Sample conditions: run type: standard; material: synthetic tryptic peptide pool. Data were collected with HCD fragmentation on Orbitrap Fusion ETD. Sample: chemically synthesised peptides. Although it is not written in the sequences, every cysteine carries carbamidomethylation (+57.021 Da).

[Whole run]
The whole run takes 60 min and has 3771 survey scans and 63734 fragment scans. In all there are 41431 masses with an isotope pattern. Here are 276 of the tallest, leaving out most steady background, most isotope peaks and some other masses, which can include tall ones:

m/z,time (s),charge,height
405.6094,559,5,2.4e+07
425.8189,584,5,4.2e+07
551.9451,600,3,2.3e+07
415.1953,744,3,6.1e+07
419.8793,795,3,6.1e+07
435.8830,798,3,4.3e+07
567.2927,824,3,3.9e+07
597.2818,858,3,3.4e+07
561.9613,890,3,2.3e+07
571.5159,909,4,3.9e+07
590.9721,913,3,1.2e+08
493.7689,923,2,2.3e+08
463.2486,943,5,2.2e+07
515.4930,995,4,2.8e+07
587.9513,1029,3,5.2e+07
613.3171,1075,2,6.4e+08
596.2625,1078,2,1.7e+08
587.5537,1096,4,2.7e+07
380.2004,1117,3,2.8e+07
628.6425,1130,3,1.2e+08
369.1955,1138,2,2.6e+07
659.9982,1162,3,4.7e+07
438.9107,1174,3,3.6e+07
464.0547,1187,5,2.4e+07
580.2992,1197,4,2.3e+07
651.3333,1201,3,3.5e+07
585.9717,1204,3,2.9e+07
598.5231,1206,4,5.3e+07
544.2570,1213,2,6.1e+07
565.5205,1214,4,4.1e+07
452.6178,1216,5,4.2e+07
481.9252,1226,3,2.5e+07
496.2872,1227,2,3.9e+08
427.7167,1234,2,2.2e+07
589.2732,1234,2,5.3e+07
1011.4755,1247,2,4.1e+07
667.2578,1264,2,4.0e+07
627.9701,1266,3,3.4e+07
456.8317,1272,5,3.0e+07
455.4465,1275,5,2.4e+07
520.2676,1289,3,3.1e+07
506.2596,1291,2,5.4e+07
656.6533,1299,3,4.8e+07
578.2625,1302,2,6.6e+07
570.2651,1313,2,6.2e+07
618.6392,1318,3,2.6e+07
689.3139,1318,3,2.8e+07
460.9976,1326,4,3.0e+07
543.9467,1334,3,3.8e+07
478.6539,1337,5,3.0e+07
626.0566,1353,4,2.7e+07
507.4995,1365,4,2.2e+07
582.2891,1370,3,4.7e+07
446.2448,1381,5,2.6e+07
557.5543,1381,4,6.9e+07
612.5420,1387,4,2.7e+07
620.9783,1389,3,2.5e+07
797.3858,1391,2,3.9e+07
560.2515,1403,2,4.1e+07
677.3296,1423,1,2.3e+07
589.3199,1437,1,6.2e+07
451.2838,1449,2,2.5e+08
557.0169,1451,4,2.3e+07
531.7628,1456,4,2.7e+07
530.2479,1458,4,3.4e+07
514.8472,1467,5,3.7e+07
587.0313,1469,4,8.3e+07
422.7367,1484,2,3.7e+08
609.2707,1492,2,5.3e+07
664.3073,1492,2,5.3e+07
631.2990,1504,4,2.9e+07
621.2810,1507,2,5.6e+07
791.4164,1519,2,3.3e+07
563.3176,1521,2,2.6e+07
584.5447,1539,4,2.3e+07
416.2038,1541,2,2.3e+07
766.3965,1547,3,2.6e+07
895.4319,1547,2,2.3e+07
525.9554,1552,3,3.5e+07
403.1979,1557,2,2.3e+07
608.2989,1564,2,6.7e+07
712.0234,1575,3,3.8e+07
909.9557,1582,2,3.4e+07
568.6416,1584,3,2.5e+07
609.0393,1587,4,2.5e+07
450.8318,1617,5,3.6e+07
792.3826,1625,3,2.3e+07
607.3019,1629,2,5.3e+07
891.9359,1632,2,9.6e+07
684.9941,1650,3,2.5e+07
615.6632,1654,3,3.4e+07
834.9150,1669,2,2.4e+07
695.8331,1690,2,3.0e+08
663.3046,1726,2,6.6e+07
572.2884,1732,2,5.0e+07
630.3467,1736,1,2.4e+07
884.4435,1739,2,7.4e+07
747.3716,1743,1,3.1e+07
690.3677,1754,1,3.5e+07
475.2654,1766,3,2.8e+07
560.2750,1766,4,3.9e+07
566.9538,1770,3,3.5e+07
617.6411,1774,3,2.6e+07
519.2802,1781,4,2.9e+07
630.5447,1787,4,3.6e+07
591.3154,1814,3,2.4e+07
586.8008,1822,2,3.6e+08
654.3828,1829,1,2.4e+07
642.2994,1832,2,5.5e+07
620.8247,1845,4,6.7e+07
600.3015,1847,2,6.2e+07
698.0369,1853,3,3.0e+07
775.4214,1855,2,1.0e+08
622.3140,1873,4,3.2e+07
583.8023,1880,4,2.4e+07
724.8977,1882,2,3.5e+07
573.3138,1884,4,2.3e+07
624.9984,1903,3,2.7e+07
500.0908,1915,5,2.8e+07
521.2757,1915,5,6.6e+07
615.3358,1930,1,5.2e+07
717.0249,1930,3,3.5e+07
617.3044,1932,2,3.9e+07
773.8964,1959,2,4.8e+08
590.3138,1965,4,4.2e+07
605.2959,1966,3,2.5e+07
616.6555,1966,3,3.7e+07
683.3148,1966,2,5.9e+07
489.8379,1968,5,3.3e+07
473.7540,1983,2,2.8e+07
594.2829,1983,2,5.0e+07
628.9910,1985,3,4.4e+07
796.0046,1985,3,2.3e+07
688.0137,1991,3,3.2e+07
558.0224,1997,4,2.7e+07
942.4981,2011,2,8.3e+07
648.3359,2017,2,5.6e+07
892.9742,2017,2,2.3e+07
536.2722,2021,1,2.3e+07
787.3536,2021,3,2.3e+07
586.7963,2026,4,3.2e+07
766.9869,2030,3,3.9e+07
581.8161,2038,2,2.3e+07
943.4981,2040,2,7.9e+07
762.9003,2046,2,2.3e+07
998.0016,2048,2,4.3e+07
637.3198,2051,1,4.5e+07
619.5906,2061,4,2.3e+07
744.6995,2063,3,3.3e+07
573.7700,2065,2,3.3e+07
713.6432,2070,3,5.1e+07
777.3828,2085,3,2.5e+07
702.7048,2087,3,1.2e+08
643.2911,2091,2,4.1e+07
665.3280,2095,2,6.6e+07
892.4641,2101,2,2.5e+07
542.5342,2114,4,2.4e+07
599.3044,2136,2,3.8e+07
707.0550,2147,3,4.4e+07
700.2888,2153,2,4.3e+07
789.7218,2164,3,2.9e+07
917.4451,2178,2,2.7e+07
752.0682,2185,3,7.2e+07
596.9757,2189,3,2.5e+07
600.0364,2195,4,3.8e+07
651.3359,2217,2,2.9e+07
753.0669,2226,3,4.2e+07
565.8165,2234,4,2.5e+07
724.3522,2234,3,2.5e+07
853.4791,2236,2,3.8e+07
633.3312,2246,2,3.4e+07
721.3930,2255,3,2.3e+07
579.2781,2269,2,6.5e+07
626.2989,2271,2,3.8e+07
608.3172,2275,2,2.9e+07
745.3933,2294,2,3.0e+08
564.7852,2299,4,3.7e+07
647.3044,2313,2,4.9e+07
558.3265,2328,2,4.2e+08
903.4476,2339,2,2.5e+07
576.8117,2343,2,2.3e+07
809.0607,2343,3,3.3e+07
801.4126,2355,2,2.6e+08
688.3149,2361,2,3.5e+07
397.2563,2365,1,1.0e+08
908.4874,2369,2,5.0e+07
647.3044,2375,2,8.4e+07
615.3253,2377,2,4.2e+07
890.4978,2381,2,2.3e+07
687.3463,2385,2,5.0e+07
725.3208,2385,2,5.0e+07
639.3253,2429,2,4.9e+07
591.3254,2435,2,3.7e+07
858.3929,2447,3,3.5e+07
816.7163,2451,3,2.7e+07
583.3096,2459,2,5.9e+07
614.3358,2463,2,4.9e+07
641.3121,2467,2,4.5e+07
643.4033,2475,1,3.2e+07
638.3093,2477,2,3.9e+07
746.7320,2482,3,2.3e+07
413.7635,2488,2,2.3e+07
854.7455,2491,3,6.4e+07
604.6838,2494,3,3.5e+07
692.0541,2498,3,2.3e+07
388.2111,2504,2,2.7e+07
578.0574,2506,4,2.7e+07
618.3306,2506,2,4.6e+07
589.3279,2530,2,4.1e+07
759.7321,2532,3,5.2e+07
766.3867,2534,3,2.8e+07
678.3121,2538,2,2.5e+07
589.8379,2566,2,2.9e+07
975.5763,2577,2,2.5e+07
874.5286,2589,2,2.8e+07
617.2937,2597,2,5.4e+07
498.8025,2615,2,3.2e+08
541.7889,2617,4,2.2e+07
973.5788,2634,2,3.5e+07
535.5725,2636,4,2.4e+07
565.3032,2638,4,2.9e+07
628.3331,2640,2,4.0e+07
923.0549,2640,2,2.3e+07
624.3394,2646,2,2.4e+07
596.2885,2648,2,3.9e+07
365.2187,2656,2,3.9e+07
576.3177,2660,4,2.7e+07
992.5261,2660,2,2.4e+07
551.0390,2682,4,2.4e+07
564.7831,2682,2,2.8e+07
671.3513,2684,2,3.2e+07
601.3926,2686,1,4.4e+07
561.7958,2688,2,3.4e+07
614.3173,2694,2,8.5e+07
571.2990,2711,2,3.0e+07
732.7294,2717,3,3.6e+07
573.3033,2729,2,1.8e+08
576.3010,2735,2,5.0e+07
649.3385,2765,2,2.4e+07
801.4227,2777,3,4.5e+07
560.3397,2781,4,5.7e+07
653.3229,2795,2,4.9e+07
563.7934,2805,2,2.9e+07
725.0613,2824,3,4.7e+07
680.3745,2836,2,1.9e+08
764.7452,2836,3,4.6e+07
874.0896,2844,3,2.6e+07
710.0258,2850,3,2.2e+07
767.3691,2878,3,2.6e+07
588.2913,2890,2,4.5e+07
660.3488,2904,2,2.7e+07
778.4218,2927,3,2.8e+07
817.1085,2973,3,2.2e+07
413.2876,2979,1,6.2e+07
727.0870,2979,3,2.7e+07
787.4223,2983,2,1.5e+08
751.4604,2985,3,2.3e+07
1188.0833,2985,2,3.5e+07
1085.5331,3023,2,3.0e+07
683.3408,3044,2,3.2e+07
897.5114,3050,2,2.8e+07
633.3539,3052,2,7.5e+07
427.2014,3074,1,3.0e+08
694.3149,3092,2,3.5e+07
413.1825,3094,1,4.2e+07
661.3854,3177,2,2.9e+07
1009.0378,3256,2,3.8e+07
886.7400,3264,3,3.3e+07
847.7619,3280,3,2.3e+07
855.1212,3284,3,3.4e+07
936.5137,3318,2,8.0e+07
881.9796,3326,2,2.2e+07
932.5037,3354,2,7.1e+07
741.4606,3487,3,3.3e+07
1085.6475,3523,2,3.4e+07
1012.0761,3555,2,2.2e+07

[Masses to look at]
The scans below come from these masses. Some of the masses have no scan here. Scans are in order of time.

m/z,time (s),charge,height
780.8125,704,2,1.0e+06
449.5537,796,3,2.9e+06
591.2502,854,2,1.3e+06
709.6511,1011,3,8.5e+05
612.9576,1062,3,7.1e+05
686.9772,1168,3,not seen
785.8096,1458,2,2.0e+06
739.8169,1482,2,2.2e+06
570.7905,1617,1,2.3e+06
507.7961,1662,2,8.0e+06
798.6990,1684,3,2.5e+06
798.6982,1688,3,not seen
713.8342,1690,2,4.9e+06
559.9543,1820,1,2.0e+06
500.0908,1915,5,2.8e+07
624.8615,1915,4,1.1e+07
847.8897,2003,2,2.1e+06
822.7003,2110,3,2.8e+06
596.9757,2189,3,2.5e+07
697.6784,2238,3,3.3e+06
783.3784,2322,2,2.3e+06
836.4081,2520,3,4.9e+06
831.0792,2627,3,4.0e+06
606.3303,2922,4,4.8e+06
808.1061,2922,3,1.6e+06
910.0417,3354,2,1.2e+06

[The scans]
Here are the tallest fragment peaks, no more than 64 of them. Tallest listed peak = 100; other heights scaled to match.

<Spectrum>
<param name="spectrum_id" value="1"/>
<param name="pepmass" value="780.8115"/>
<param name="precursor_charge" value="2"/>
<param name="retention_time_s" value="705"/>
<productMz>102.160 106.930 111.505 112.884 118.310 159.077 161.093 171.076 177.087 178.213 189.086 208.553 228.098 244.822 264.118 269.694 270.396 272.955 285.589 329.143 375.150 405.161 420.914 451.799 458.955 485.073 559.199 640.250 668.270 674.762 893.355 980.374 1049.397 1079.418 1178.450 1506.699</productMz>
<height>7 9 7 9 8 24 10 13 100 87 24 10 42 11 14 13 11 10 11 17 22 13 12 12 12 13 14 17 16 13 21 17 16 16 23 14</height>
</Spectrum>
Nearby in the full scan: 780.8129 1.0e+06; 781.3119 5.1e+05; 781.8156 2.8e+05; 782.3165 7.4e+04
Peptide call: TGTDSNSTESSETSTG (confidence 0.90)
Labelled peaks: 177.087 y2; 159.077 b2; 1178.450 b12-H2O; 375.150 b4; 893.355 b9; 980.374 b10; 1049.397 b11-H2O; 668.270 y7; 264.118 y3; 559.199 b6-NH3; 405.161 internal-STES

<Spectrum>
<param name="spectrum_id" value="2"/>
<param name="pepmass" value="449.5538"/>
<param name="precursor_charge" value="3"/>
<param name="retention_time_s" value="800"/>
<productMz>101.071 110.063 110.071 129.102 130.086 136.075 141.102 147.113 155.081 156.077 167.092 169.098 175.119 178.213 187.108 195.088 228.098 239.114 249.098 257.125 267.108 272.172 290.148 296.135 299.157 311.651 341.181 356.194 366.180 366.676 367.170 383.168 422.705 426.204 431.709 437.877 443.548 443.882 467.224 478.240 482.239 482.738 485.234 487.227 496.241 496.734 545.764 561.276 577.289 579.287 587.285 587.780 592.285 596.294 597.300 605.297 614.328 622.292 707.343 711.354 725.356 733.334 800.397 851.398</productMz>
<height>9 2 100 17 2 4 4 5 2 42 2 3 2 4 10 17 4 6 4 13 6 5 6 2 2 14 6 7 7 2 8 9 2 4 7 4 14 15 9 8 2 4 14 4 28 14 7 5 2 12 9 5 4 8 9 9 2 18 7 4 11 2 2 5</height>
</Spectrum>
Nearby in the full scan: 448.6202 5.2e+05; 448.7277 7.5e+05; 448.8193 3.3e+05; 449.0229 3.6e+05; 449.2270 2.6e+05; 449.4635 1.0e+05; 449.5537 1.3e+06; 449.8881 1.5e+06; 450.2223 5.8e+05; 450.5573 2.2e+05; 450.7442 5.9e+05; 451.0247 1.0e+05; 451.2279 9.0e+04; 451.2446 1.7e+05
Peptide call: HGTSLTQHEVTH (confidence 0.99)
Labelled peaks: 110.071 imm H; 156.077 y1; 622.292 y5; 195.088 b2; 443.882 prec-NH3 3+; 311.651 y5 2+; 443.548 prec-H2O 3+; 485.234 y4; 257.125 y2; 579.287 b6-H2O; 725.356 b7; 597.300 b6; 467.224 y4-H2O; 101.071 imm Q; 605.297 y11 2+; 383.168 b4; 587.285 b11-H2O 2+; 596.294 b11 2+; 478.240 b5-H2O; 367.170 y6-NH3 2+; 356.194 y3; 707.343 b7-H2O; 366.180 internal-HEV; 431.709 b8 2+; 545.764 b10 2+; 290.148 b6-H2O 2+; 267.108 internal-HE; 239.114 y2-H2O; 851.398 y7; 587.780 b11-NH3 2+; 426.204 y7 2+; 249.098 internal-HE-H2O; 482.738 y8 2+; 487.227 b9-H2O 2+; 296.135 b3; 366.676 y6-H2O 2+; 733.334 y6-NH3; 167.092 a2; 299.157 b6 2+; 422.705 b8-H2O 2+

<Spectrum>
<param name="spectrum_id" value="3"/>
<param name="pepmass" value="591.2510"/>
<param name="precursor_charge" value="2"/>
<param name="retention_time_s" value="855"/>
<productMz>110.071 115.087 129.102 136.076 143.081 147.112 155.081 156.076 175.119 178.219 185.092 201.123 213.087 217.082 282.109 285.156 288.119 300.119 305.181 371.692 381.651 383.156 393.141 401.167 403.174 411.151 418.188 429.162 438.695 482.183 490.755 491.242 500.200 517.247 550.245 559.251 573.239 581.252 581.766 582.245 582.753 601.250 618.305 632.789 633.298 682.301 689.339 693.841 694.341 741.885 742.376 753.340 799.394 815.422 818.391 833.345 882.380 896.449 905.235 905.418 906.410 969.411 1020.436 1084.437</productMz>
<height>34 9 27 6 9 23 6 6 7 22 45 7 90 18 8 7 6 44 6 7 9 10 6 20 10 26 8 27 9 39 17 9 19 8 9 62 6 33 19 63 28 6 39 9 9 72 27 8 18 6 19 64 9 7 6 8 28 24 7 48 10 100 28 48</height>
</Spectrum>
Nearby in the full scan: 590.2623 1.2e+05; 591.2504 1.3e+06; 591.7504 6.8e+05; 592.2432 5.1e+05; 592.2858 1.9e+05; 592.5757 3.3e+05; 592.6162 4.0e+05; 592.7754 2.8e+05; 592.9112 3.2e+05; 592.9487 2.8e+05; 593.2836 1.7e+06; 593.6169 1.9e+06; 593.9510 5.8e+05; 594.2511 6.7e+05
Peptide call: PDSEATVCM[Oxidation]R (confidence 0.99)
Labelled peaks: 969.411 y8; 213.087 b2; 682.301 y5; 753.340 y6; 582.245 prec-H2O 2+; 559.251 prec-CH4SO 2+; 905.418 y8-CH4SO; 1084.437 y9; 185.092 a2; 300.119 b3; 482.183 y3; 618.305 y5-CH4SO; 581.252 y4; 882.380 y7; 582.753 prec-H2O 2+ 13C; 1020.436 y9-CH4SO; 429.162 b4; 689.339 y6-CH4SO; 411.151 b4-H2O; 401.167 a4; 500.200 b5; 217.082 internal-SE; 906.410 y8-CH4SO 13C; 282.109 b3-H2O; 517.247 y4-CH4SO; 418.188 y3-CH4SO; 175.119 y1; 201.123 internal-TV; 601.250 b6; 288.119 internal-SEA; 818.391 y7-CH4SO

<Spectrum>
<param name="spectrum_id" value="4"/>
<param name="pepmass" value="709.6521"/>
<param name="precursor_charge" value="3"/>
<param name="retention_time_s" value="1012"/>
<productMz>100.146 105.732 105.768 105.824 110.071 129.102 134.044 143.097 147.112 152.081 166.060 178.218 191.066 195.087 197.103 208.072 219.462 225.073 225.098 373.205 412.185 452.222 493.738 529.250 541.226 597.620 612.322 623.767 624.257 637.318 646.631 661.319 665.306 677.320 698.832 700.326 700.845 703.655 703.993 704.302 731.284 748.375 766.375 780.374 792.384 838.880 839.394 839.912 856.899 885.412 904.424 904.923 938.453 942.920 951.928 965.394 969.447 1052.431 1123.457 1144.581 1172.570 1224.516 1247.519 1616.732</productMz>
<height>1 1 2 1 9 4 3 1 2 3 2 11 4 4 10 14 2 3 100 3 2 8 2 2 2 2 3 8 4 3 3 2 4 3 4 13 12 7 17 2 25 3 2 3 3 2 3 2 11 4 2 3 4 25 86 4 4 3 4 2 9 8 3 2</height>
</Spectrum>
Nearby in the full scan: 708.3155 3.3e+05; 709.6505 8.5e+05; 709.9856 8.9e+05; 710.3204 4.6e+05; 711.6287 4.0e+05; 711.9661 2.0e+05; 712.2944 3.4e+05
Peptide call: SHPETLTHTASPHPGGAEEGD (confidence 0.99)
Labelled peaks: 225.098 b2; 951.928 y19 2+; 942.920 y19-H2O 2+; 731.284 y8; 703.993 prec-H2O 3+ 13C; 197.103 a2; 110.071 imm H; 452.222 b8 2+; 1224.516 y13; 703.655 prec-H2O 3+; 885.412 b8-H2O; 1123.457 y12; 698.832 b13 2+; 191.066 y2; 965.394 y10; 134.044 y1; 904.923 b18 2+ 13C; 839.394 y17 2+ 13C; 1052.431 y11; 748.375 b7-H2O; 541.226 internal-PGGAEE; 838.880 y17 2+; 412.185 internal-PGGAE; 766.375 b7; 904.424 b18 2+; 493.738 b9-H2O 2+; 839.912 b17 2+; 529.250 b10-H2O 2+

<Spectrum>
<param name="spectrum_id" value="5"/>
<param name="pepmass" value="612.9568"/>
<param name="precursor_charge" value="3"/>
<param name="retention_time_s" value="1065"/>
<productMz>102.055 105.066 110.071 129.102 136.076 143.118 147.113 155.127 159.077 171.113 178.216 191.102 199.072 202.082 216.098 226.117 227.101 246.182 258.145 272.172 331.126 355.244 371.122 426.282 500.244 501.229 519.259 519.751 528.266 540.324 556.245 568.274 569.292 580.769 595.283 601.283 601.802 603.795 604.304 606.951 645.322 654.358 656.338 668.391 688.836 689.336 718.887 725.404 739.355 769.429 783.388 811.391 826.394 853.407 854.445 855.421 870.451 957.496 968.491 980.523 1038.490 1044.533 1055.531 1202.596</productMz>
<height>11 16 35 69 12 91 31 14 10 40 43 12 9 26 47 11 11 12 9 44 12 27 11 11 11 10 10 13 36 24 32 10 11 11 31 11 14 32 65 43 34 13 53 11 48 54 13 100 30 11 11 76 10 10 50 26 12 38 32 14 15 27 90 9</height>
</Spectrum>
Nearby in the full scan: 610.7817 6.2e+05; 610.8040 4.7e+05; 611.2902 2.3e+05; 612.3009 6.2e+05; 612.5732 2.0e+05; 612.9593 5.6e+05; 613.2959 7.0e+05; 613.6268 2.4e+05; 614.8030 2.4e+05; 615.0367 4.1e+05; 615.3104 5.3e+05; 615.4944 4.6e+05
Peptide call: QGSSTSSSASSTLSHGEVK (confidence 0.99)
Labelled peaks: 129.102 y1-H2O; 689.336 y14 2+ 13C; 656.338 y6; 688.836 y14 2+; 606.951 prec-H2O 3+; 957.496 y9; 110.071 imm H; 645.322 y13 2+; 147.113 y1; 739.355 y15 2+; 1044.533 y10; 601.802 y12 2+; 246.182 y2; 870.451 y8; 569.292 y5; 102.055 imm E; 769.429 y7; 826.394 y17 2+; 1202.596 y12

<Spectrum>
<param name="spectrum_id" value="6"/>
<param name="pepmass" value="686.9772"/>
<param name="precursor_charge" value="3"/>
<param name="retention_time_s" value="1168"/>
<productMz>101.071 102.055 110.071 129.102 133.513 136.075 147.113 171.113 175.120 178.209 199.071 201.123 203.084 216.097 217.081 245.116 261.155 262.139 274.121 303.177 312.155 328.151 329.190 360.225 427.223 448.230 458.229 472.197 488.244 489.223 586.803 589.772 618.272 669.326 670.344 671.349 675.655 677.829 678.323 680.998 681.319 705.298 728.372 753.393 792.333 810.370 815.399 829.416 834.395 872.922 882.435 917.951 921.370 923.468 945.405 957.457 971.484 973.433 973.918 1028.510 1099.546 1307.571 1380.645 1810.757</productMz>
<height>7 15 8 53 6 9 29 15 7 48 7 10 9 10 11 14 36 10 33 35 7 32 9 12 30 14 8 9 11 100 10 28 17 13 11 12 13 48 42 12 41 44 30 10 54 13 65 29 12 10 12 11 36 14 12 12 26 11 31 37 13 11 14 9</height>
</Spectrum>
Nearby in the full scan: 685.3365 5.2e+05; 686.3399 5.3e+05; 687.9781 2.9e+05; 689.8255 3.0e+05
Peptide call: LGSTQDHALSQESSEPGCR (confidence 0.99)
Labelled peaks: 489.223 y4; 792.333 y7; 677.829 b13 2+; 705.298 y6; 678.323 b13 2+ 13C; 681.319 prec-NH3 3+; 921.370 y8; 618.272 y5; 171.113 b2; 102.055 imm E; 245.116 y4 2+; 923.468 b9; 669.326 b13-NH3 2+; 810.370 b8; 680.998 prec-H2O 3+; 834.395 b16 2+; 973.433 y18 2+; 472.197 y4-NH3; 458.229 internal-LSQE; 110.071 imm H; 101.071 imm Q; 175.120 y1

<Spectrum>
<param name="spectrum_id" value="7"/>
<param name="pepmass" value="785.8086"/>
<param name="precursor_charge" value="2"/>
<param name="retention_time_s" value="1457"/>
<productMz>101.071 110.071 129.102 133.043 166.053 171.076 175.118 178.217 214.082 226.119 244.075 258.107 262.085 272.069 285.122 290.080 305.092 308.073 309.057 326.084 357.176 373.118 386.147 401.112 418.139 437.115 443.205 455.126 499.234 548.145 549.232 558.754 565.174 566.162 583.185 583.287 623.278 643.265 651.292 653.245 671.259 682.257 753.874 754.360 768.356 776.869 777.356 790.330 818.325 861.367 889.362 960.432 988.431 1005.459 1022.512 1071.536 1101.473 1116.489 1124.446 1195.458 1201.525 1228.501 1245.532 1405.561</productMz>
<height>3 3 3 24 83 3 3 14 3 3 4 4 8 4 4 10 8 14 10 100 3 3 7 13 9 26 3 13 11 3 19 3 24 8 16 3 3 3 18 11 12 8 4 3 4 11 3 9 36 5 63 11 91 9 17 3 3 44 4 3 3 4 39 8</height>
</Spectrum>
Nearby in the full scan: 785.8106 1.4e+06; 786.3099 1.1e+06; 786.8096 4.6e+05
Peptide call: SGCAASHFAVQECM[Oxidation] (confidence 0.98)
Labelled peaks: 326.084 y2; 988.431 b10; 166.053 y1; 889.362 b9; 1116.489 b11; 1245.532 b12; 818.325 b8; 437.115 y3-H2O; 565.174 y4-H2O; 133.043 imm C(cam); 583.185 y4; 308.073 y2-H2O; 455.126 y3; 671.259 b7; 960.432 a10; 653.245 b7-H2O; 290.080 internal-EC; 790.330 a8; 418.139 internal-QEC; 262.085 y2-CH4SO; 305.092 b3; 682.257 y5; 1405.561 b13; 566.162 y4-NH3; 861.367 a9; 258.107 internal-QE; 272.069 internal-EC-H2O; 1228.501 b12-NH3; 1124.446 y9; 443.205 internal-ASHF; 101.071 imm Q; 558.754 b11 2+; 110.071 imm H; 357.176 internal-VQE; 643.265 a7

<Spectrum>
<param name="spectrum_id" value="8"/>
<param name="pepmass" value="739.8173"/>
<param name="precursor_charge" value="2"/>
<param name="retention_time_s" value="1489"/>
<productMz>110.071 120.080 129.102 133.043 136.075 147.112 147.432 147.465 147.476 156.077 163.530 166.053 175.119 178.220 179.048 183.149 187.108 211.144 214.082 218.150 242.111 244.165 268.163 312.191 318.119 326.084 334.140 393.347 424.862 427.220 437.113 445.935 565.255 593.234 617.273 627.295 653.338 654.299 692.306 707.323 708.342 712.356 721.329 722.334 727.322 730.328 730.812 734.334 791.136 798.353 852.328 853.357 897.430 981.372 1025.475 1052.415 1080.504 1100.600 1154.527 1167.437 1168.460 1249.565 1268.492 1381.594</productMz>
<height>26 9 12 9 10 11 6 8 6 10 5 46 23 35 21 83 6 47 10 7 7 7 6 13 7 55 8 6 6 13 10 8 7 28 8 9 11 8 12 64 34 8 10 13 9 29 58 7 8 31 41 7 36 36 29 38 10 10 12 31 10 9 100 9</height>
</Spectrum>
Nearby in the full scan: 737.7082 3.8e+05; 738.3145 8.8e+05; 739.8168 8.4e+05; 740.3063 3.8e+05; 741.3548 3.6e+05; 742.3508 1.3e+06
Peptide call: PLTDAECVECER (confidence 0.99)
Labelled peaks: 1268.492 y10; 183.149 a2; 730.812 prec-H2O 2+; 211.144 b2; 852.328 y6; 1052.415 y8; 981.372 y7; 1167.437 y9; 593.234 y4; 175.119 y1; 427.220 b4; 312.191 b3; 692.306 y5; 1168.460 y9 13C; 1381.594 y11; 627.295 b6; 133.043 imm C(cam)

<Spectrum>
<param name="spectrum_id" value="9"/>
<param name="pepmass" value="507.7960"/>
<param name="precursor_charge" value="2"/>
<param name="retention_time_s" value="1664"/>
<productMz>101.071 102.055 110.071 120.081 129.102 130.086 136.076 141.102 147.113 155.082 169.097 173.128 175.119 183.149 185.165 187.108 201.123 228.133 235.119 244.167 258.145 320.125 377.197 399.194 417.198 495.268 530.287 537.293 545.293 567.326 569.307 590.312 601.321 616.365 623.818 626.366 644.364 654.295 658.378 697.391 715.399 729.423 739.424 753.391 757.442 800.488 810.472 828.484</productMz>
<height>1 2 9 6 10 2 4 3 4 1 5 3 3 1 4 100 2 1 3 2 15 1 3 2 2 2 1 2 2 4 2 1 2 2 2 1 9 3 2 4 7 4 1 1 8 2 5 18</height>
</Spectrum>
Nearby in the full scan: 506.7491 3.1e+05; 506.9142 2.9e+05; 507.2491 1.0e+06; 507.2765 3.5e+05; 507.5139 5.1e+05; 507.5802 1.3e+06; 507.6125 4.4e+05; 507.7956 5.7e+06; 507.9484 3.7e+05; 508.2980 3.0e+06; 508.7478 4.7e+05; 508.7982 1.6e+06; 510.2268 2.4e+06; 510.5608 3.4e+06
Peptide call: VKESSIIAPA (confidence 0.90)
Labelled peaks: 187.108 y2; 828.484 b8; 258.145 y3; 644.364 b6; 757.442 b7; 169.097 y2-H2O; 810.472 b8-H2O; 173.128 internal-SI-CO; 201.123 internal-SI; 800.488 a8; 616.365 a6; 417.198 internal-ESSI; 102.055 imm E; 658.378 y7

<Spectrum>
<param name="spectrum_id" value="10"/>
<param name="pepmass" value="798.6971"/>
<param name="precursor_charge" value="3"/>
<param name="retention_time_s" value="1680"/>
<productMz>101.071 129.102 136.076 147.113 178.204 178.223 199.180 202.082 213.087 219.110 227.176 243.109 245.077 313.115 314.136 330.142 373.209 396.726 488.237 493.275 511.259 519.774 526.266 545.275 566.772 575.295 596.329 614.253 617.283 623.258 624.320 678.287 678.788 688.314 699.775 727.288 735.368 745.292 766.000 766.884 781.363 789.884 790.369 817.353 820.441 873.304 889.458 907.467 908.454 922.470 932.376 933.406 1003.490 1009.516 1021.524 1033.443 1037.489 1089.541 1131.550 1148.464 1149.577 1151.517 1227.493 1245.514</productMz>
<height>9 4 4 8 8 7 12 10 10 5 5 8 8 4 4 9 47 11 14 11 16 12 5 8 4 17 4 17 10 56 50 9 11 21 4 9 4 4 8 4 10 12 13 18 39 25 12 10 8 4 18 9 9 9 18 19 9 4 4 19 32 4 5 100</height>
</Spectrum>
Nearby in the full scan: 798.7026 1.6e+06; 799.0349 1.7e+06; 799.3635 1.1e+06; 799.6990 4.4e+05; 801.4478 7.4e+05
Peptide call: ILEHMPVSNQPKDTDEAEDPE (confidence 0.50); or ILEHMPVSNQKPDTDEAEDPE (confidence 0.25)
Labelled peaks for the leading candidate: 1245.514 y11; 623.258 y11 2+; 624.320 b5; 820.441 b7; 1149.577 b10; 1148.464 y10; 1021.524 b9; 614.253 y11-H2O 2+; 575.295 b10 2+; 511.259 b9 2+; 889.458 b8-H2O; 199.180 a2; 493.275 b4; 678.788 y12-NH3 2+; 213.087 internal-DP; 907.467 b8; 202.082 internal-SN; 330.142 internal-SNQ; 1003.490 b9-H2O; 678.287 y12-H2O 2+; 101.071 imm Q; 245.077 internal-DE; 243.109 internal-NQ; 227.176 b2; 526.266 internal-PVSNQ; 1227.493 y11-H2O; 566.772 b10-NH3 2+; 1131.550 b10-H2O; 596.329 a5

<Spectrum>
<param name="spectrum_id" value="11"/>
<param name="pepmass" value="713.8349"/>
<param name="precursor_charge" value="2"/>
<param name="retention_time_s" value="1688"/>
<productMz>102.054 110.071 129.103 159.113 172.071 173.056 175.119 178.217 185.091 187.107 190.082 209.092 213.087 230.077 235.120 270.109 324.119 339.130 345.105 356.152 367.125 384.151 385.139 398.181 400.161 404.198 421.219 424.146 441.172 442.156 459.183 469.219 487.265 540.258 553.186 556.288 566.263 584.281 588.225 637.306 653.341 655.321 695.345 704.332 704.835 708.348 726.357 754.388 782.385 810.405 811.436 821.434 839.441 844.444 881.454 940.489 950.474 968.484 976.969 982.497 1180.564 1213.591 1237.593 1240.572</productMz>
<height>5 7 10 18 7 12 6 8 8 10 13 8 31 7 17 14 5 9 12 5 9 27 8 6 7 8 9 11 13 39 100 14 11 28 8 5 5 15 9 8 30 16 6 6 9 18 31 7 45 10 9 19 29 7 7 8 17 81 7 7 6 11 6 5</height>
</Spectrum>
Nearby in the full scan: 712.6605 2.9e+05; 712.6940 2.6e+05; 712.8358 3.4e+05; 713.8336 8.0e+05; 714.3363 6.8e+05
Peptide call: SVPHYAAIEPDGNG (confidence 0.99)
Labelled peaks: 459.183 y5; 968.484 b9; 442.156 y5-NH3; 213.087 internal-PD; 726.357 b7; 653.341 internal-PHYAAI; 839.441 b8; 540.258 internal-PHYAA; 384.151 internal-PDGN; 821.434 b8-H2O; 708.348 b7-H2O; 159.113 a2; 235.120 internal-PH; 950.474 b9-H2O; 655.321 b6; 584.281 b5; 270.109 internal-PDG; 469.219 internal-PHYA; 441.172 y5-H2O; 190.082 y2; 173.056 y2-NH3; 345.105 y4-NH3; 187.107 b2; 421.219 b4; 588.225 y6; 811.436 a8; 704.835 prec-H2O 2+; 185.091 internal-PD-CO; 637.306 b6-H2O; 940.489 a9; 110.071 imm H; 172.071 y2-H2O; 230.077 y3-NH3; 1237.593 b12; 398.181 internal-PHY; 1180.564 b11; 102.054 imm E; 556.288 a5; 1240.572 y12

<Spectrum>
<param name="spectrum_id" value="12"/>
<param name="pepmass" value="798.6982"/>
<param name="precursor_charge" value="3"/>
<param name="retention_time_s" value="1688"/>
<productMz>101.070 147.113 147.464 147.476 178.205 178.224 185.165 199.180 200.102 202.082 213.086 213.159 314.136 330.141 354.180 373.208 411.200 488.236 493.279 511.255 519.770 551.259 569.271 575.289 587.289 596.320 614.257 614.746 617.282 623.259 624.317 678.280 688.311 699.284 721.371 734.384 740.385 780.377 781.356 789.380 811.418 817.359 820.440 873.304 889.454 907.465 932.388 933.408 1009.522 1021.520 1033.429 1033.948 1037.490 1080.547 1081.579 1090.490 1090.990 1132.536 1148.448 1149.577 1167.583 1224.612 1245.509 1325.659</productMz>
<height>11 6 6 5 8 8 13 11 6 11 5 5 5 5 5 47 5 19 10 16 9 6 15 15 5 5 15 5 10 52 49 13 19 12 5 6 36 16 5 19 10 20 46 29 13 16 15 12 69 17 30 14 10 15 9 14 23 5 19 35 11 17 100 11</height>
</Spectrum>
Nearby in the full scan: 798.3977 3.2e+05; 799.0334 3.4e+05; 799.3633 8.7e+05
Peptide call: ILEHMPVSNQKPDTDEAEDPE (confidence 0.70); or ILEHMPVSNQPKDTDEAEDPE (confidence 0.20)
Labelled peaks for the leading candidate: 1245.509 y11; 623.259 y11 2+; 624.317 b5; 820.440 b7; 1149.577 b10; 1021.520 b9; 511.255 b9 2+; 907.465 b8; 614.257 y11-H2O 2+; 575.289 b10 2+; 889.454 b8-H2O; 678.280 y12-H2O 2+; 199.180 a2; 101.070 imm Q; 493.279 b4; 314.136 internal-PDT; 1132.536 b10-NH3; 596.320 a5; 614.746 y11-NH3 2+; 721.371 b6; 330.141 internal-SNQ

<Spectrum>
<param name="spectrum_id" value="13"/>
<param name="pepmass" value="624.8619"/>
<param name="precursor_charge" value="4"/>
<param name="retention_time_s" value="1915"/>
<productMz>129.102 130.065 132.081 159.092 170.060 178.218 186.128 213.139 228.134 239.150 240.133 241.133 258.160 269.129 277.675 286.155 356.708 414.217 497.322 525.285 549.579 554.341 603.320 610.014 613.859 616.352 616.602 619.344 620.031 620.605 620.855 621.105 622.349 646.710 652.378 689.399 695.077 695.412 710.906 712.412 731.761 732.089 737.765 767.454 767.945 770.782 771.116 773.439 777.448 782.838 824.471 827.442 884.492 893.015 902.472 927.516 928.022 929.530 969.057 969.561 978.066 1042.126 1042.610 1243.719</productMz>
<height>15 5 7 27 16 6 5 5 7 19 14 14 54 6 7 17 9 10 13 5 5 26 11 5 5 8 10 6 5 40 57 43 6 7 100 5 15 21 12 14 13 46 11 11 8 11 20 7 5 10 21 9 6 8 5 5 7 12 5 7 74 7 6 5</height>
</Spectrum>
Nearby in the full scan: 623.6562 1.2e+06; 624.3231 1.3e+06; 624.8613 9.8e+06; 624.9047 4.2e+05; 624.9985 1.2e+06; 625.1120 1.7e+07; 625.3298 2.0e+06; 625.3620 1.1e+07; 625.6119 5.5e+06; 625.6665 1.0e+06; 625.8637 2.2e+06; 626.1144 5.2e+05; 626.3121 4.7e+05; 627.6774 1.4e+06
Peptide call: WVQKPPLNIQRPLVDSAGPRPK (confidence 0.99)
Labelled peaks: 652.378 y18 3+; 978.066 y18 2+; 620.855 prec-NH3 4+ 13C; 258.160 a2; 621.105 prec-NH3 4+ 13C2; 620.605 prec-NH3 4+; 159.092 imm W; 554.341 y5; 824.471 y15 2+; 695.412 y19 3+ 13C; 771.116 y21 3+ 13C; 286.155 b2; 129.102 y1-H2O; 695.077 y19 3+; 712.412 y7; 497.322 y4; 710.906 y13 2+; 929.530 y17 2+; 737.765 y20 3+; 767.454 y14 2+; 770.782 y21 3+; 414.217 b3; 827.442 y8; 356.708 y7 2+; 767.945 y14 2+ 13C; 893.015 b15 2+; 969.561 y18-NH3 2+; 228.134 internal-VQ; 1042.126 y19 2+; 277.675 y5 2+; 928.022 b16-NH3 2+; 884.492 b15-NH3 2+; 525.285 b4-NH3; 777.448 b13-NH3 2+; 969.057 y18-H2O 2+; 620.031 y17 3+; 927.516 b16-H2O 2+

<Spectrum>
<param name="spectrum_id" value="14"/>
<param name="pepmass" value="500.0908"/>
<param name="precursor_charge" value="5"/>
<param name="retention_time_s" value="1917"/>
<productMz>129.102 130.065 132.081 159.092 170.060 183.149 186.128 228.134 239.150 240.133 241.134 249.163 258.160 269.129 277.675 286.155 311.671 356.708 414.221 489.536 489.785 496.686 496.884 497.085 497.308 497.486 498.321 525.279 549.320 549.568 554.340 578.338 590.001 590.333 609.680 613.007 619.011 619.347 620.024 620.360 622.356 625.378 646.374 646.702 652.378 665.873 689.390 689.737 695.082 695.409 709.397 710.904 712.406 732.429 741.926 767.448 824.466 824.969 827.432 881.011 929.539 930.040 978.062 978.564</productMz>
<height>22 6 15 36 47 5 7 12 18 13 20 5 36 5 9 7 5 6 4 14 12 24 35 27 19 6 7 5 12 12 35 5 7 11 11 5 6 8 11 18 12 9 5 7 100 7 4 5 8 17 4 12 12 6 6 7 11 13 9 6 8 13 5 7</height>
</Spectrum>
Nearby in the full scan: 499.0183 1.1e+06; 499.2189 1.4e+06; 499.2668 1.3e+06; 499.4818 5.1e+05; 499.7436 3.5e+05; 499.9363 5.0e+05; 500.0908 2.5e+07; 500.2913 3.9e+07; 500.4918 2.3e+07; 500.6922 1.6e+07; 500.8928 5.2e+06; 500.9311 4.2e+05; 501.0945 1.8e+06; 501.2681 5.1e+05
Same neutral mass as scan 13, in a different charge state and at about the same time. The peaks in common include that scan's y13 2+, y14 2+, y15 2+, y17 2+, y17 3+, y18 2+, y18 3+ and y19 3+.
Peptide call: WVQKPPLNIQRPLVDSAGPRPK (confidence 0.99)
Labelled peaks: 652.378 y18 3+; 159.092 imm W; 258.160 a2; 496.884 prec-NH3 5+ 13C; 554.340 y5; 497.085 prec-NH3 5+ 13C2; 496.686 prec-NH3 5+; 129.102 y1-H2O; 620.360 y17 3+ 13C; 695.409 y19 3+ 13C; 824.969 y15 2+ 13C; 930.040 y17 2+ 13C; 228.134 internal-VQ; 712.406 y7; 710.904 y13 2+; 824.466 y15 2+; 620.024 y17 3+; 277.675 y5 2+; 827.432 y8; 625.378 y6; 695.082 y19 3+; 929.539 y17 2+; 286.155 b2; 978.564 y18 2+ 13C; 767.448 y14 2+; 881.011 y16 2+; 356.708 y7 2+; 978.062 y18 2+; 249.163 y4 2+; 525.279 b4-NH3; 311.671 b5-NH3 2+

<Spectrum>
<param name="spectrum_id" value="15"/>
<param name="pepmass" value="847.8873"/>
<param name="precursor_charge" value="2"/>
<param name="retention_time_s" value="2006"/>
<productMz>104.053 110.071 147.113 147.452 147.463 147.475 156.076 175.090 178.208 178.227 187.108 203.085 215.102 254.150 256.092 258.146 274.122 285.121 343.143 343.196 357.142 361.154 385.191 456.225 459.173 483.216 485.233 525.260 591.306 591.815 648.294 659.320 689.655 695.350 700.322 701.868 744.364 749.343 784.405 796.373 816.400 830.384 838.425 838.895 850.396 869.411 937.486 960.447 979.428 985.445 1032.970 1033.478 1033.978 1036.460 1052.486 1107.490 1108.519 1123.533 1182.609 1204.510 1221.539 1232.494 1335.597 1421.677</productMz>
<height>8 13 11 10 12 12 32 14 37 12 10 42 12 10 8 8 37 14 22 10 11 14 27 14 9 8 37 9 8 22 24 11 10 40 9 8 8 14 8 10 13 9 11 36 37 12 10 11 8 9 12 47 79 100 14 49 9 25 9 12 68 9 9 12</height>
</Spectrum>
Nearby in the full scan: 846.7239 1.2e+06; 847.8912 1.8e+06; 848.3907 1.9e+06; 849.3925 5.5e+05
Peptide call: MAASLNAGETTYSLEH (confidence 0.99)
Labelled peaks: 1036.460 y9; 1221.539 y11; 1107.490 y10; 203.085 b2; 485.233 y4; 274.122 b3; 850.396 y7; 838.895 prec-H2O 2+; 156.076 y1; 648.294 y5; 343.143 b4-H2O; 285.121 y2; 456.225 b5-H2O; 361.154 b4; 175.090 a2; 749.343 y6; 110.071 imm H; 1204.510 y11-NH3; 1421.677 y13; 659.320 b7; 343.196 internal-AASL; 979.428 y8; 104.053 imm M

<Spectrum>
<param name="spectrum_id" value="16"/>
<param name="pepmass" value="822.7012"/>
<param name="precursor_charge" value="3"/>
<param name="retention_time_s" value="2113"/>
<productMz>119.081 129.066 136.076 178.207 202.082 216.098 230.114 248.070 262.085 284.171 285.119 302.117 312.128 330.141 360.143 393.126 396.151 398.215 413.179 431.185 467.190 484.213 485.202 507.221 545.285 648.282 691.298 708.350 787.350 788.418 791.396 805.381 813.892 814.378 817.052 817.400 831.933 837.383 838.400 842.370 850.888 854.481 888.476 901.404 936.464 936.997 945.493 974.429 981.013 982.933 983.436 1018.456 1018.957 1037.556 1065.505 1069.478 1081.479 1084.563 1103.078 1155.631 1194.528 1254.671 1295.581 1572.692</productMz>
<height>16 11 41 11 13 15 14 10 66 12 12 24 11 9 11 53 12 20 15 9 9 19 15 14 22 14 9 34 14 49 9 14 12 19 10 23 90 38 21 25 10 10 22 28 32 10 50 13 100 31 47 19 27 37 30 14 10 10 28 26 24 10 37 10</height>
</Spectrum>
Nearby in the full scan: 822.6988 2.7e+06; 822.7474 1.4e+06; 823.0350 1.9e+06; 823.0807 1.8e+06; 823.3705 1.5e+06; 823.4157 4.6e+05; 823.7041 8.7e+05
Peptide call: AGSNTAYTQNYTEEVEYFNHK (confidence 0.99)
Labelled peaks: 983.436 y15 2+ 13C; 136.076 imm Y; 837.383 y6; 1295.581 y10; 708.350 y5; 936.464 y7; 982.933 y15 2+; 1065.505 y8; 901.404 y14 2+; 1018.957 y16 2+ 13C; 842.370 y13-NH3 2+; 1194.528 y9; 545.285 y4; 838.400 y6 13C; 398.215 y3; 1018.456 y16 2+; 484.213 b6-H2O; 216.098 b3; 413.179 b5-H2O; 485.202 b6-NH3; 648.282 y10 2+; 507.221 internal-YTQN; 974.429 y15-NH3 2+; 284.171 y2; 312.128 b4-H2O; 360.143 internal-TEE; 129.066 b2; 1572.692 y12; 850.888 y13 2+; 330.141 b4; 431.185 b5

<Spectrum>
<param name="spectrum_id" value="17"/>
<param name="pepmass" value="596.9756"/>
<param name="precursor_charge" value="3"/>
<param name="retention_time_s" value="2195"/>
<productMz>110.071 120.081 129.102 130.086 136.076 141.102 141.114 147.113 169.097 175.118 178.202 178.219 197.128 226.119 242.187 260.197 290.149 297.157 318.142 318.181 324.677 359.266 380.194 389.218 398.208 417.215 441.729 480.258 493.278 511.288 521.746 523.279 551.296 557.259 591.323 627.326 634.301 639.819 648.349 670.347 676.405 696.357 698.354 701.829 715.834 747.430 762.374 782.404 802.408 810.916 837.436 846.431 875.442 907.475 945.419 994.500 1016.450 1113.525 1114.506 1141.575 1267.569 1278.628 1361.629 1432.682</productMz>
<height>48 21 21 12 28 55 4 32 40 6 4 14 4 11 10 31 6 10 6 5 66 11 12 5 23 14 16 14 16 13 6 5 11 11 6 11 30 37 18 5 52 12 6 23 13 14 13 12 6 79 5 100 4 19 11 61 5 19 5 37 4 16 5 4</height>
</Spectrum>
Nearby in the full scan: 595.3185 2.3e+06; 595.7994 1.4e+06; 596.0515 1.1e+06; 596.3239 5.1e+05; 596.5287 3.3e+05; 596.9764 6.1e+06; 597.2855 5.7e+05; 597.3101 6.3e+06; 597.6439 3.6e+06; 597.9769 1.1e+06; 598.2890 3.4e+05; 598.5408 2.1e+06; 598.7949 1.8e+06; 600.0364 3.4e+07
Peptide call: PAGATIHFSCAPGYVLK (confidence 0.99)
Labelled peaks: 846.431 y16 2+; 810.916 y15 2+; 324.677 b7 2+; 994.500 y9; 141.102 a2; 676.405 y6; 110.071 imm H; 169.097 b2; 1141.575 y10; 639.819 y11 2+; 147.113 y1; 260.197 y2; 634.301 b13 2+; 136.076 imm Y; 398.208 b5; 120.081 imm F; 129.102 y1-H2O; 907.475 y8; 1113.525 b11; 648.349 b7; 441.729 b9 2+; 493.278 b6-H2O; 1278.628 y11; 417.215 internal-PGYV; 747.430 y7; 511.288 b6; 715.834 b14 2+; 696.357 y12 2+; 782.404 y14 2+; 130.086 y1-NH3; 380.194 b5-H2O; 359.266 y3; 226.119 b3; 557.259 b11 2+; 242.187 y2-H2O; 297.157 b4; 318.142 internal-PGY; 802.408 y15-NH3 2+; 521.746 b10 2+; 837.436 y16-H2O 2+

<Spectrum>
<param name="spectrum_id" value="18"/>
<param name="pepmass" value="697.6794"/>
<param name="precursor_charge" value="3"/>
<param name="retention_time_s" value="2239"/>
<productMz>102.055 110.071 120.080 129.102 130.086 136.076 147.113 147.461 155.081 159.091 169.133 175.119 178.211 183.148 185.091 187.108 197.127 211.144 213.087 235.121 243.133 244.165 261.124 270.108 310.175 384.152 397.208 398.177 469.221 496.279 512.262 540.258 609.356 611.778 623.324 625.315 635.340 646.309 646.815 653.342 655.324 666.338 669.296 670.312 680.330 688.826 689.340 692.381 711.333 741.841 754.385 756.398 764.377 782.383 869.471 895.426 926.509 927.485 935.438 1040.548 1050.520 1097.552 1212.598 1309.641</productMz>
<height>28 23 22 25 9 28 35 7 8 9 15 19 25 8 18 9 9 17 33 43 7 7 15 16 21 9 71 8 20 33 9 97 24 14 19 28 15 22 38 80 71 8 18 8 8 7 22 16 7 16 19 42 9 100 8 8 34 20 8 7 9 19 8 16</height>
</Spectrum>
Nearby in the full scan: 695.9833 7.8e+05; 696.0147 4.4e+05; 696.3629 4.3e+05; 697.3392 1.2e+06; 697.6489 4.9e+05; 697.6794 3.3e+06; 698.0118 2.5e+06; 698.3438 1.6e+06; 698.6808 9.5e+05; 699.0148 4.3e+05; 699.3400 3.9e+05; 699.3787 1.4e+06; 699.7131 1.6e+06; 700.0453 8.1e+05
Peptide call: PHYAAIEPDGNGLM[Oxidation]IVSYK (confidence 0.99)
Labelled peaks: 782.383 b7; 540.258 b5; 653.342 b6; 397.208 y3; 655.324 y12 2+; 235.121 b2; 756.398 y6; 646.815 y12-NH3 2+; 147.113 y1; 926.509 y8; 496.279 y4; 213.087 internal-PD; 136.076 imm Y; 102.055 imm E; 129.102 y1-H2O; 609.356 y5; 110.071 imm H; 310.175 y2; 469.221 b4; 623.324 y12-CH4SO 2+; 754.385 a7; 1097.552 y10; 185.091 internal-PD-CO; 1309.641 y12; 270.108 internal-PDG; 741.841 b14 2+; 261.124 internal-LM[Oxidation]; 635.340 b6-H2O; 611.778 b12 2+; 130.086 y1-NH3; 187.108 internal-VS; 384.152 internal-PDGN; 512.262 y9-NH3 2+; 764.377 b7-H2O; 1212.598 y11; 869.471 y7; 398.177 b3; 243.133 internal-IE; 711.333 y13-NH3 2+; 1040.548 y9

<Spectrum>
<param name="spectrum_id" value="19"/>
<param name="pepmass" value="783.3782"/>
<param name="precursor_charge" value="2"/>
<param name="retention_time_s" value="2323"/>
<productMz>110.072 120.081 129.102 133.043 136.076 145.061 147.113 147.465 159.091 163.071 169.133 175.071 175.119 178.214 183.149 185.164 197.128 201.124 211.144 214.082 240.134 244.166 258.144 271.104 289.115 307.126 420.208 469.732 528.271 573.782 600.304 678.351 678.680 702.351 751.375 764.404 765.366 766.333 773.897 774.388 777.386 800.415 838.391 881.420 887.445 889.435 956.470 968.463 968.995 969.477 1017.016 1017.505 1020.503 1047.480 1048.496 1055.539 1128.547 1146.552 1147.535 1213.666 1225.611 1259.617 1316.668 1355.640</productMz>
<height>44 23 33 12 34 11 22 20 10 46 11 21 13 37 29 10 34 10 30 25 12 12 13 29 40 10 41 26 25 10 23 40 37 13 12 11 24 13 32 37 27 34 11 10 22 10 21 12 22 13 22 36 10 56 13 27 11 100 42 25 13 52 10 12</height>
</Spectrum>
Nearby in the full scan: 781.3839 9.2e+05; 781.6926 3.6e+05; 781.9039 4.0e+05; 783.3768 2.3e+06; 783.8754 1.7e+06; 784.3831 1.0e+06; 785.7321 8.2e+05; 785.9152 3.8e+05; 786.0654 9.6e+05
Peptide call: KEDNLSLSCVIGSSG (confidence 0.99)
Labelled peaks: 1146.552 b10; 1047.480 b9; 1259.617 b11; 163.071 y2; 420.208 y5; 289.115 y4-H2O; 774.388 prec-H2O 2+; 800.415 b7; 600.304 b5; 887.445 b8; 1048.496 b9 13C; 766.333 y8; 702.351 b13 2+; 258.144 b2; 240.134 b2-H2O; 133.043 imm C(cam); 145.061 y2-H2O; 1128.547 b10-H2O; 307.126 y4; 1316.668 b12; 573.782 b10 2+

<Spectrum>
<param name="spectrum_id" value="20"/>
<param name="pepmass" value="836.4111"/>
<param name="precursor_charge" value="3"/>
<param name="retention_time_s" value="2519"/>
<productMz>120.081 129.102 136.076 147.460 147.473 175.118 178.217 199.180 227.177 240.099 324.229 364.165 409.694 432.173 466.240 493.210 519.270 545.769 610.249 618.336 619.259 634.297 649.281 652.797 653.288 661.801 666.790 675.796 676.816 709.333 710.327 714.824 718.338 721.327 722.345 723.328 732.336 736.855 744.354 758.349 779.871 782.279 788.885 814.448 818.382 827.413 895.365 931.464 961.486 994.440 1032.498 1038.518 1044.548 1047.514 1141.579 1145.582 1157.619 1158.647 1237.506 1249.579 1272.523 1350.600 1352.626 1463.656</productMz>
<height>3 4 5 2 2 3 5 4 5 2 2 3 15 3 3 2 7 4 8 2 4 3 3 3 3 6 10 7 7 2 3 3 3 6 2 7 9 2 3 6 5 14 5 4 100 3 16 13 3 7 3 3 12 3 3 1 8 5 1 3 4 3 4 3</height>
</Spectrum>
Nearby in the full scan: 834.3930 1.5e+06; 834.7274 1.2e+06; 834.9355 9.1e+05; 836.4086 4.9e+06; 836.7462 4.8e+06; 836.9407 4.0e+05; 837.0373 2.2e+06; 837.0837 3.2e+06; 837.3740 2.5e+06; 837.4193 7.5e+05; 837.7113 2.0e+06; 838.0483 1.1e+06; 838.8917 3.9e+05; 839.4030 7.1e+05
Peptide call: SSEQN[Deamidated]GM[Oxidation]EQKTIILIPSDLACR (confidence 0.95)
Labelled peaks: 818.382 y7; 409.694 y7 2+; 931.464 y8; 1044.548 y9; 666.790 b12-H2O 2+; 732.336 b13 2+; 1157.619 y10; 610.249 b11-H2O 2+; 675.796 b12 2+; 723.328 b13-H2O 2+; 519.270 y4; 721.327 y6; 788.885 b14 2+; 779.871 b14-H2O 2+; 227.177 internal-II; 619.259 b11 2+; 814.448 y14 2+; 199.180 internal-II-CO; 634.297 y5; 1038.518 y18 2+; 1350.600 b12; 466.240 y8 2+; 432.173 b4; 1463.656 b13; 175.118 y1; 324.229 internal-LIP; 1237.506 b11

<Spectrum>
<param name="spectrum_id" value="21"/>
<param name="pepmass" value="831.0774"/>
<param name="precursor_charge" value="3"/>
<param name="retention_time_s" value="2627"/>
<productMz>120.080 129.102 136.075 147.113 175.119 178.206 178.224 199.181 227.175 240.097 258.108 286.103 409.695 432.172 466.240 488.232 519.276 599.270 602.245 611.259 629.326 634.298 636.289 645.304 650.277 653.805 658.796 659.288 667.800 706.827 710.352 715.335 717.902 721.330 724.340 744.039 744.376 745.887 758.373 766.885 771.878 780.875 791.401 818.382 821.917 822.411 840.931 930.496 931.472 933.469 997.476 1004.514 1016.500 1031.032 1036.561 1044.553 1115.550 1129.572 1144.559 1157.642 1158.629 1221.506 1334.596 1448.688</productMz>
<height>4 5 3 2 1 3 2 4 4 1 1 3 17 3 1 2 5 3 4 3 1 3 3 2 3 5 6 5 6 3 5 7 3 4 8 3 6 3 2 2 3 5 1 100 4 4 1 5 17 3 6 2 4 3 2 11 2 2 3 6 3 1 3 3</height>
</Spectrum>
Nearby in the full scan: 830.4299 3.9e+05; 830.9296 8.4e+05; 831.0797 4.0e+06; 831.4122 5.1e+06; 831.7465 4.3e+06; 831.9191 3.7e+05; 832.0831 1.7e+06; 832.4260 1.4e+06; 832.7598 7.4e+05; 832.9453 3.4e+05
Compared with scan 20, this peptide measures about 16.00 Da lighter. The peaks in common include that scan's y5, y6, y7, y7 2+, y8, y8 2+, y9 and y10. Shifted by that mass, divided by the ion's charge: that scan's b11 to 1221.506, b11 2+ to 611.259, b12 to 1334.596, b12 2+ to 667.800, b13 2+ to 724.340.
Peptide call: SSEQN[Deamidated]GMEQKTIILIPSDLACR (confidence 0.80); or SSEQNGMEQ[Deamidated]KTIILIPSDLACR (confidence 0.05)
Labelled peaks for the leading candidate: 818.382 y7; 931.472 y8; 409.695 y7 2+; 1044.553 y9; 724.340 b13 2+; 715.335 b13-H2O 2+; 1157.642 y10; 658.796 b12-H2O 2+; 667.800 b12 2+; 659.288 b12-NH3 2+; 780.875 b14 2+; 519.276 y4; 721.330 y6; 602.245 b11-H2O 2+; 199.181 internal-II-CO; 227.175 internal-II; 1334.596 b12; 432.172 b4; 771.878 b14-H2O 2+; 1158.629 y10 13C; 611.259 b11 2+; 286.103 b3-H2O; 634.298 y5; 258.108 internal-EQ; 175.119 y1; 466.240 y8 2+; 240.097 internal-EQ-H2O; 1221.506 b11

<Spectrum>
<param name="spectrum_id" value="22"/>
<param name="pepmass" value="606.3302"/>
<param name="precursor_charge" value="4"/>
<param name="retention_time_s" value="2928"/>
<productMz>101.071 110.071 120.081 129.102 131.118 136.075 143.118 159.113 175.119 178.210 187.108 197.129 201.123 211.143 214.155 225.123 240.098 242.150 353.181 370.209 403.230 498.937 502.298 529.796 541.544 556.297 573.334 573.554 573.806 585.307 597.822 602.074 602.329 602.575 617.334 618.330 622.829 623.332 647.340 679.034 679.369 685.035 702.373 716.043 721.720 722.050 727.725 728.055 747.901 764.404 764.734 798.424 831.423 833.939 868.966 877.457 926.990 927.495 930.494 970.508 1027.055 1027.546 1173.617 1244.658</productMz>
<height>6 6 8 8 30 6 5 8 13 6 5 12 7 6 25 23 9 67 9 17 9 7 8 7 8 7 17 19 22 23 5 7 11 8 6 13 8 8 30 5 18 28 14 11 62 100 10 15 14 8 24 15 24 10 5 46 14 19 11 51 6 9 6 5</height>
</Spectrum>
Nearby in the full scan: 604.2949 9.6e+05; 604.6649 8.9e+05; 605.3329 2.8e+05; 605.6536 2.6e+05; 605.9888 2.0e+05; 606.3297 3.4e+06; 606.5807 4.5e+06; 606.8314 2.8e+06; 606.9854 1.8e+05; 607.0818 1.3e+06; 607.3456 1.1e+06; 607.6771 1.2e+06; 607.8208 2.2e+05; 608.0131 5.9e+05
Peptide call: LQQLSVSATHLADKVEEAVLDR (confidence 0.99)
Labelled peaks: 242.150 b2; 970.508 y18 2+; 877.457 y16 2+; 647.340 y18 3+; 685.035 y19 3+; 214.155 a2; 831.423 y7; 585.307 y16 3+; 225.123 b2-NH3; 927.495 y17 2+ 13C; 679.369 y12 2+; 573.334 y5; 370.209 b3; 728.055 y20 3+ 13C; 798.424 y14 2+; 926.990 y17 2+; 702.373 y6; 747.901 y13 2+; 175.119 y1; 618.330 y17 3+; 930.494 y8; 602.329 prec-NH3 4+ 13C; 833.939 y15 2+; 727.725 y20 3+; 353.181 b3-NH3; 1027.546 y19 2+ 13C; 403.230 y3; 602.575 prec-NH3 4+ 13C2; 502.298 y4; 623.332 y11 2+ 13C; 159.113 internal-SV-CO; 622.829 y11 2+; 529.796 y9 2+; 201.123 internal-LS; 556.297 y15 3+; 602.074 prec-NH3 4+; 498.937 y13 3+; 101.071 imm Q; 1173.617 y10; 1027.055 y19 2+; 110.071 imm H; 1244.658 y11; 187.108 internal-SV

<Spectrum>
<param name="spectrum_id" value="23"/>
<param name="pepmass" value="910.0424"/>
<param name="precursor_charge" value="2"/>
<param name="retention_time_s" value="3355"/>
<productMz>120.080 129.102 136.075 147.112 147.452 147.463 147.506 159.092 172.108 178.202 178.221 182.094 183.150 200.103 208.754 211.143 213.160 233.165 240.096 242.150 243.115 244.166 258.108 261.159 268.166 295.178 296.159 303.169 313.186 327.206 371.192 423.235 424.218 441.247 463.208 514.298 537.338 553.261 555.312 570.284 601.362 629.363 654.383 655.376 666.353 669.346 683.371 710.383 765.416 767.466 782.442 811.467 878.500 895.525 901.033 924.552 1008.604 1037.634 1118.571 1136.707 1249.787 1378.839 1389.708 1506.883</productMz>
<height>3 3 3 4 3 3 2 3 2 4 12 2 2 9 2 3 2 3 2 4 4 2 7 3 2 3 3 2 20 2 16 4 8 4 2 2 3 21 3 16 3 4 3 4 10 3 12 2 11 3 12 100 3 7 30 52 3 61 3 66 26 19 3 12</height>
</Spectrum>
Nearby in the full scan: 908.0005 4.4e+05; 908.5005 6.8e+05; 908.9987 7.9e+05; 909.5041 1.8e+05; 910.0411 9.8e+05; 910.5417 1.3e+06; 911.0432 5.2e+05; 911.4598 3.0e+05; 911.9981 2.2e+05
Peptide call: QALQEIVILPSLRPEL (confidence 0.99)
Labelled peaks: 811.467 y7; 1136.707 y10; 1037.634 y9; 924.552 y8; 901.033 prec-H2O 2+; 1249.787 y11; 553.261 b5-NH3; 313.186 b3; 1378.839 y12; 371.192 internal-LQE; 570.284 b5; 782.442 b7; 683.371 b6; 1506.883 y13; 765.416 b7-NH3; 666.353 b6-NH3; 200.103 b2; 424.218 b4-NH3; 895.525 b8; 258.108 internal-QE; 441.247 b4; 655.376 a6; 423.235 b4-H2O; 242.150 internal-LQ; 296.159 b3-NH3; 295.178 b3-H2O; 1008.604 b9; 878.500 b8-NH3; 211.143 internal-LP; 514.298 y4; 182.094 b2-H2O; 213.160 internal-IV; 172.108 a2; 183.150 internal-LP-CO; 240.096 internal-QE-H2O

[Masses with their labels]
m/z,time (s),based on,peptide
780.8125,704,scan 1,TGTDSNSTESSETSTG
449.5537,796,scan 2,HGTSLTQHEVTH
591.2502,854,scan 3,PDSEATVCM[Oxidation]R
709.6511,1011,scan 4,SHPETLTHTASPHPGGAEEGD
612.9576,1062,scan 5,QGSSTSSSASSTLSHGEVK
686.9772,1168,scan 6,LGSTQDHALSQESSEPGCR
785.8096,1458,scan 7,SGCAASHFAVQECM[Oxidation]
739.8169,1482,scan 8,PLTDAECVECER
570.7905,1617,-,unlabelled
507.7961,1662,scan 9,VKESSIIAPA
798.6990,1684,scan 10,ILEHMPVSNQPKDTDEAEDPE (only a guess)
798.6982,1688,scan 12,ILEHMPVSNQKPDTDEAEDPE (uncertain)
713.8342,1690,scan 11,SVPHYAAIEPDGNG
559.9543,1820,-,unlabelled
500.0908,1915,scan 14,WVQKPPLNIQRPLVDSAGPRPK
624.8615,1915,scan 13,WVQKPPLNIQRPLVDSAGPRPK
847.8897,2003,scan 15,MAASLNAGETTYSLEH
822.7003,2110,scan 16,AGSNTAYTQNYTEEVEYFNHK
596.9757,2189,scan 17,PAGATIHFSCAPGYVLK
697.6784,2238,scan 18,PHYAAIEPDGNGLM[Oxidation]IVSYK
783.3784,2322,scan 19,KEDNLSLSCVIGSSG
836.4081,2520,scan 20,SSEQN[Deamidated]GM[Oxidation]EQKTIILIPSDLACR
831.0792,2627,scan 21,SSEQN[Deamidated]GMEQKTIILIPSDLACR (site uncertain)
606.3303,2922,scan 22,LQQLSVSATHLADKVEEAVLDR
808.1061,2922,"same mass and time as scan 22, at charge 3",LQQLSVSATHLADKVEEAVLDR
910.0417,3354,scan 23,QALQEIVILPSLRPEL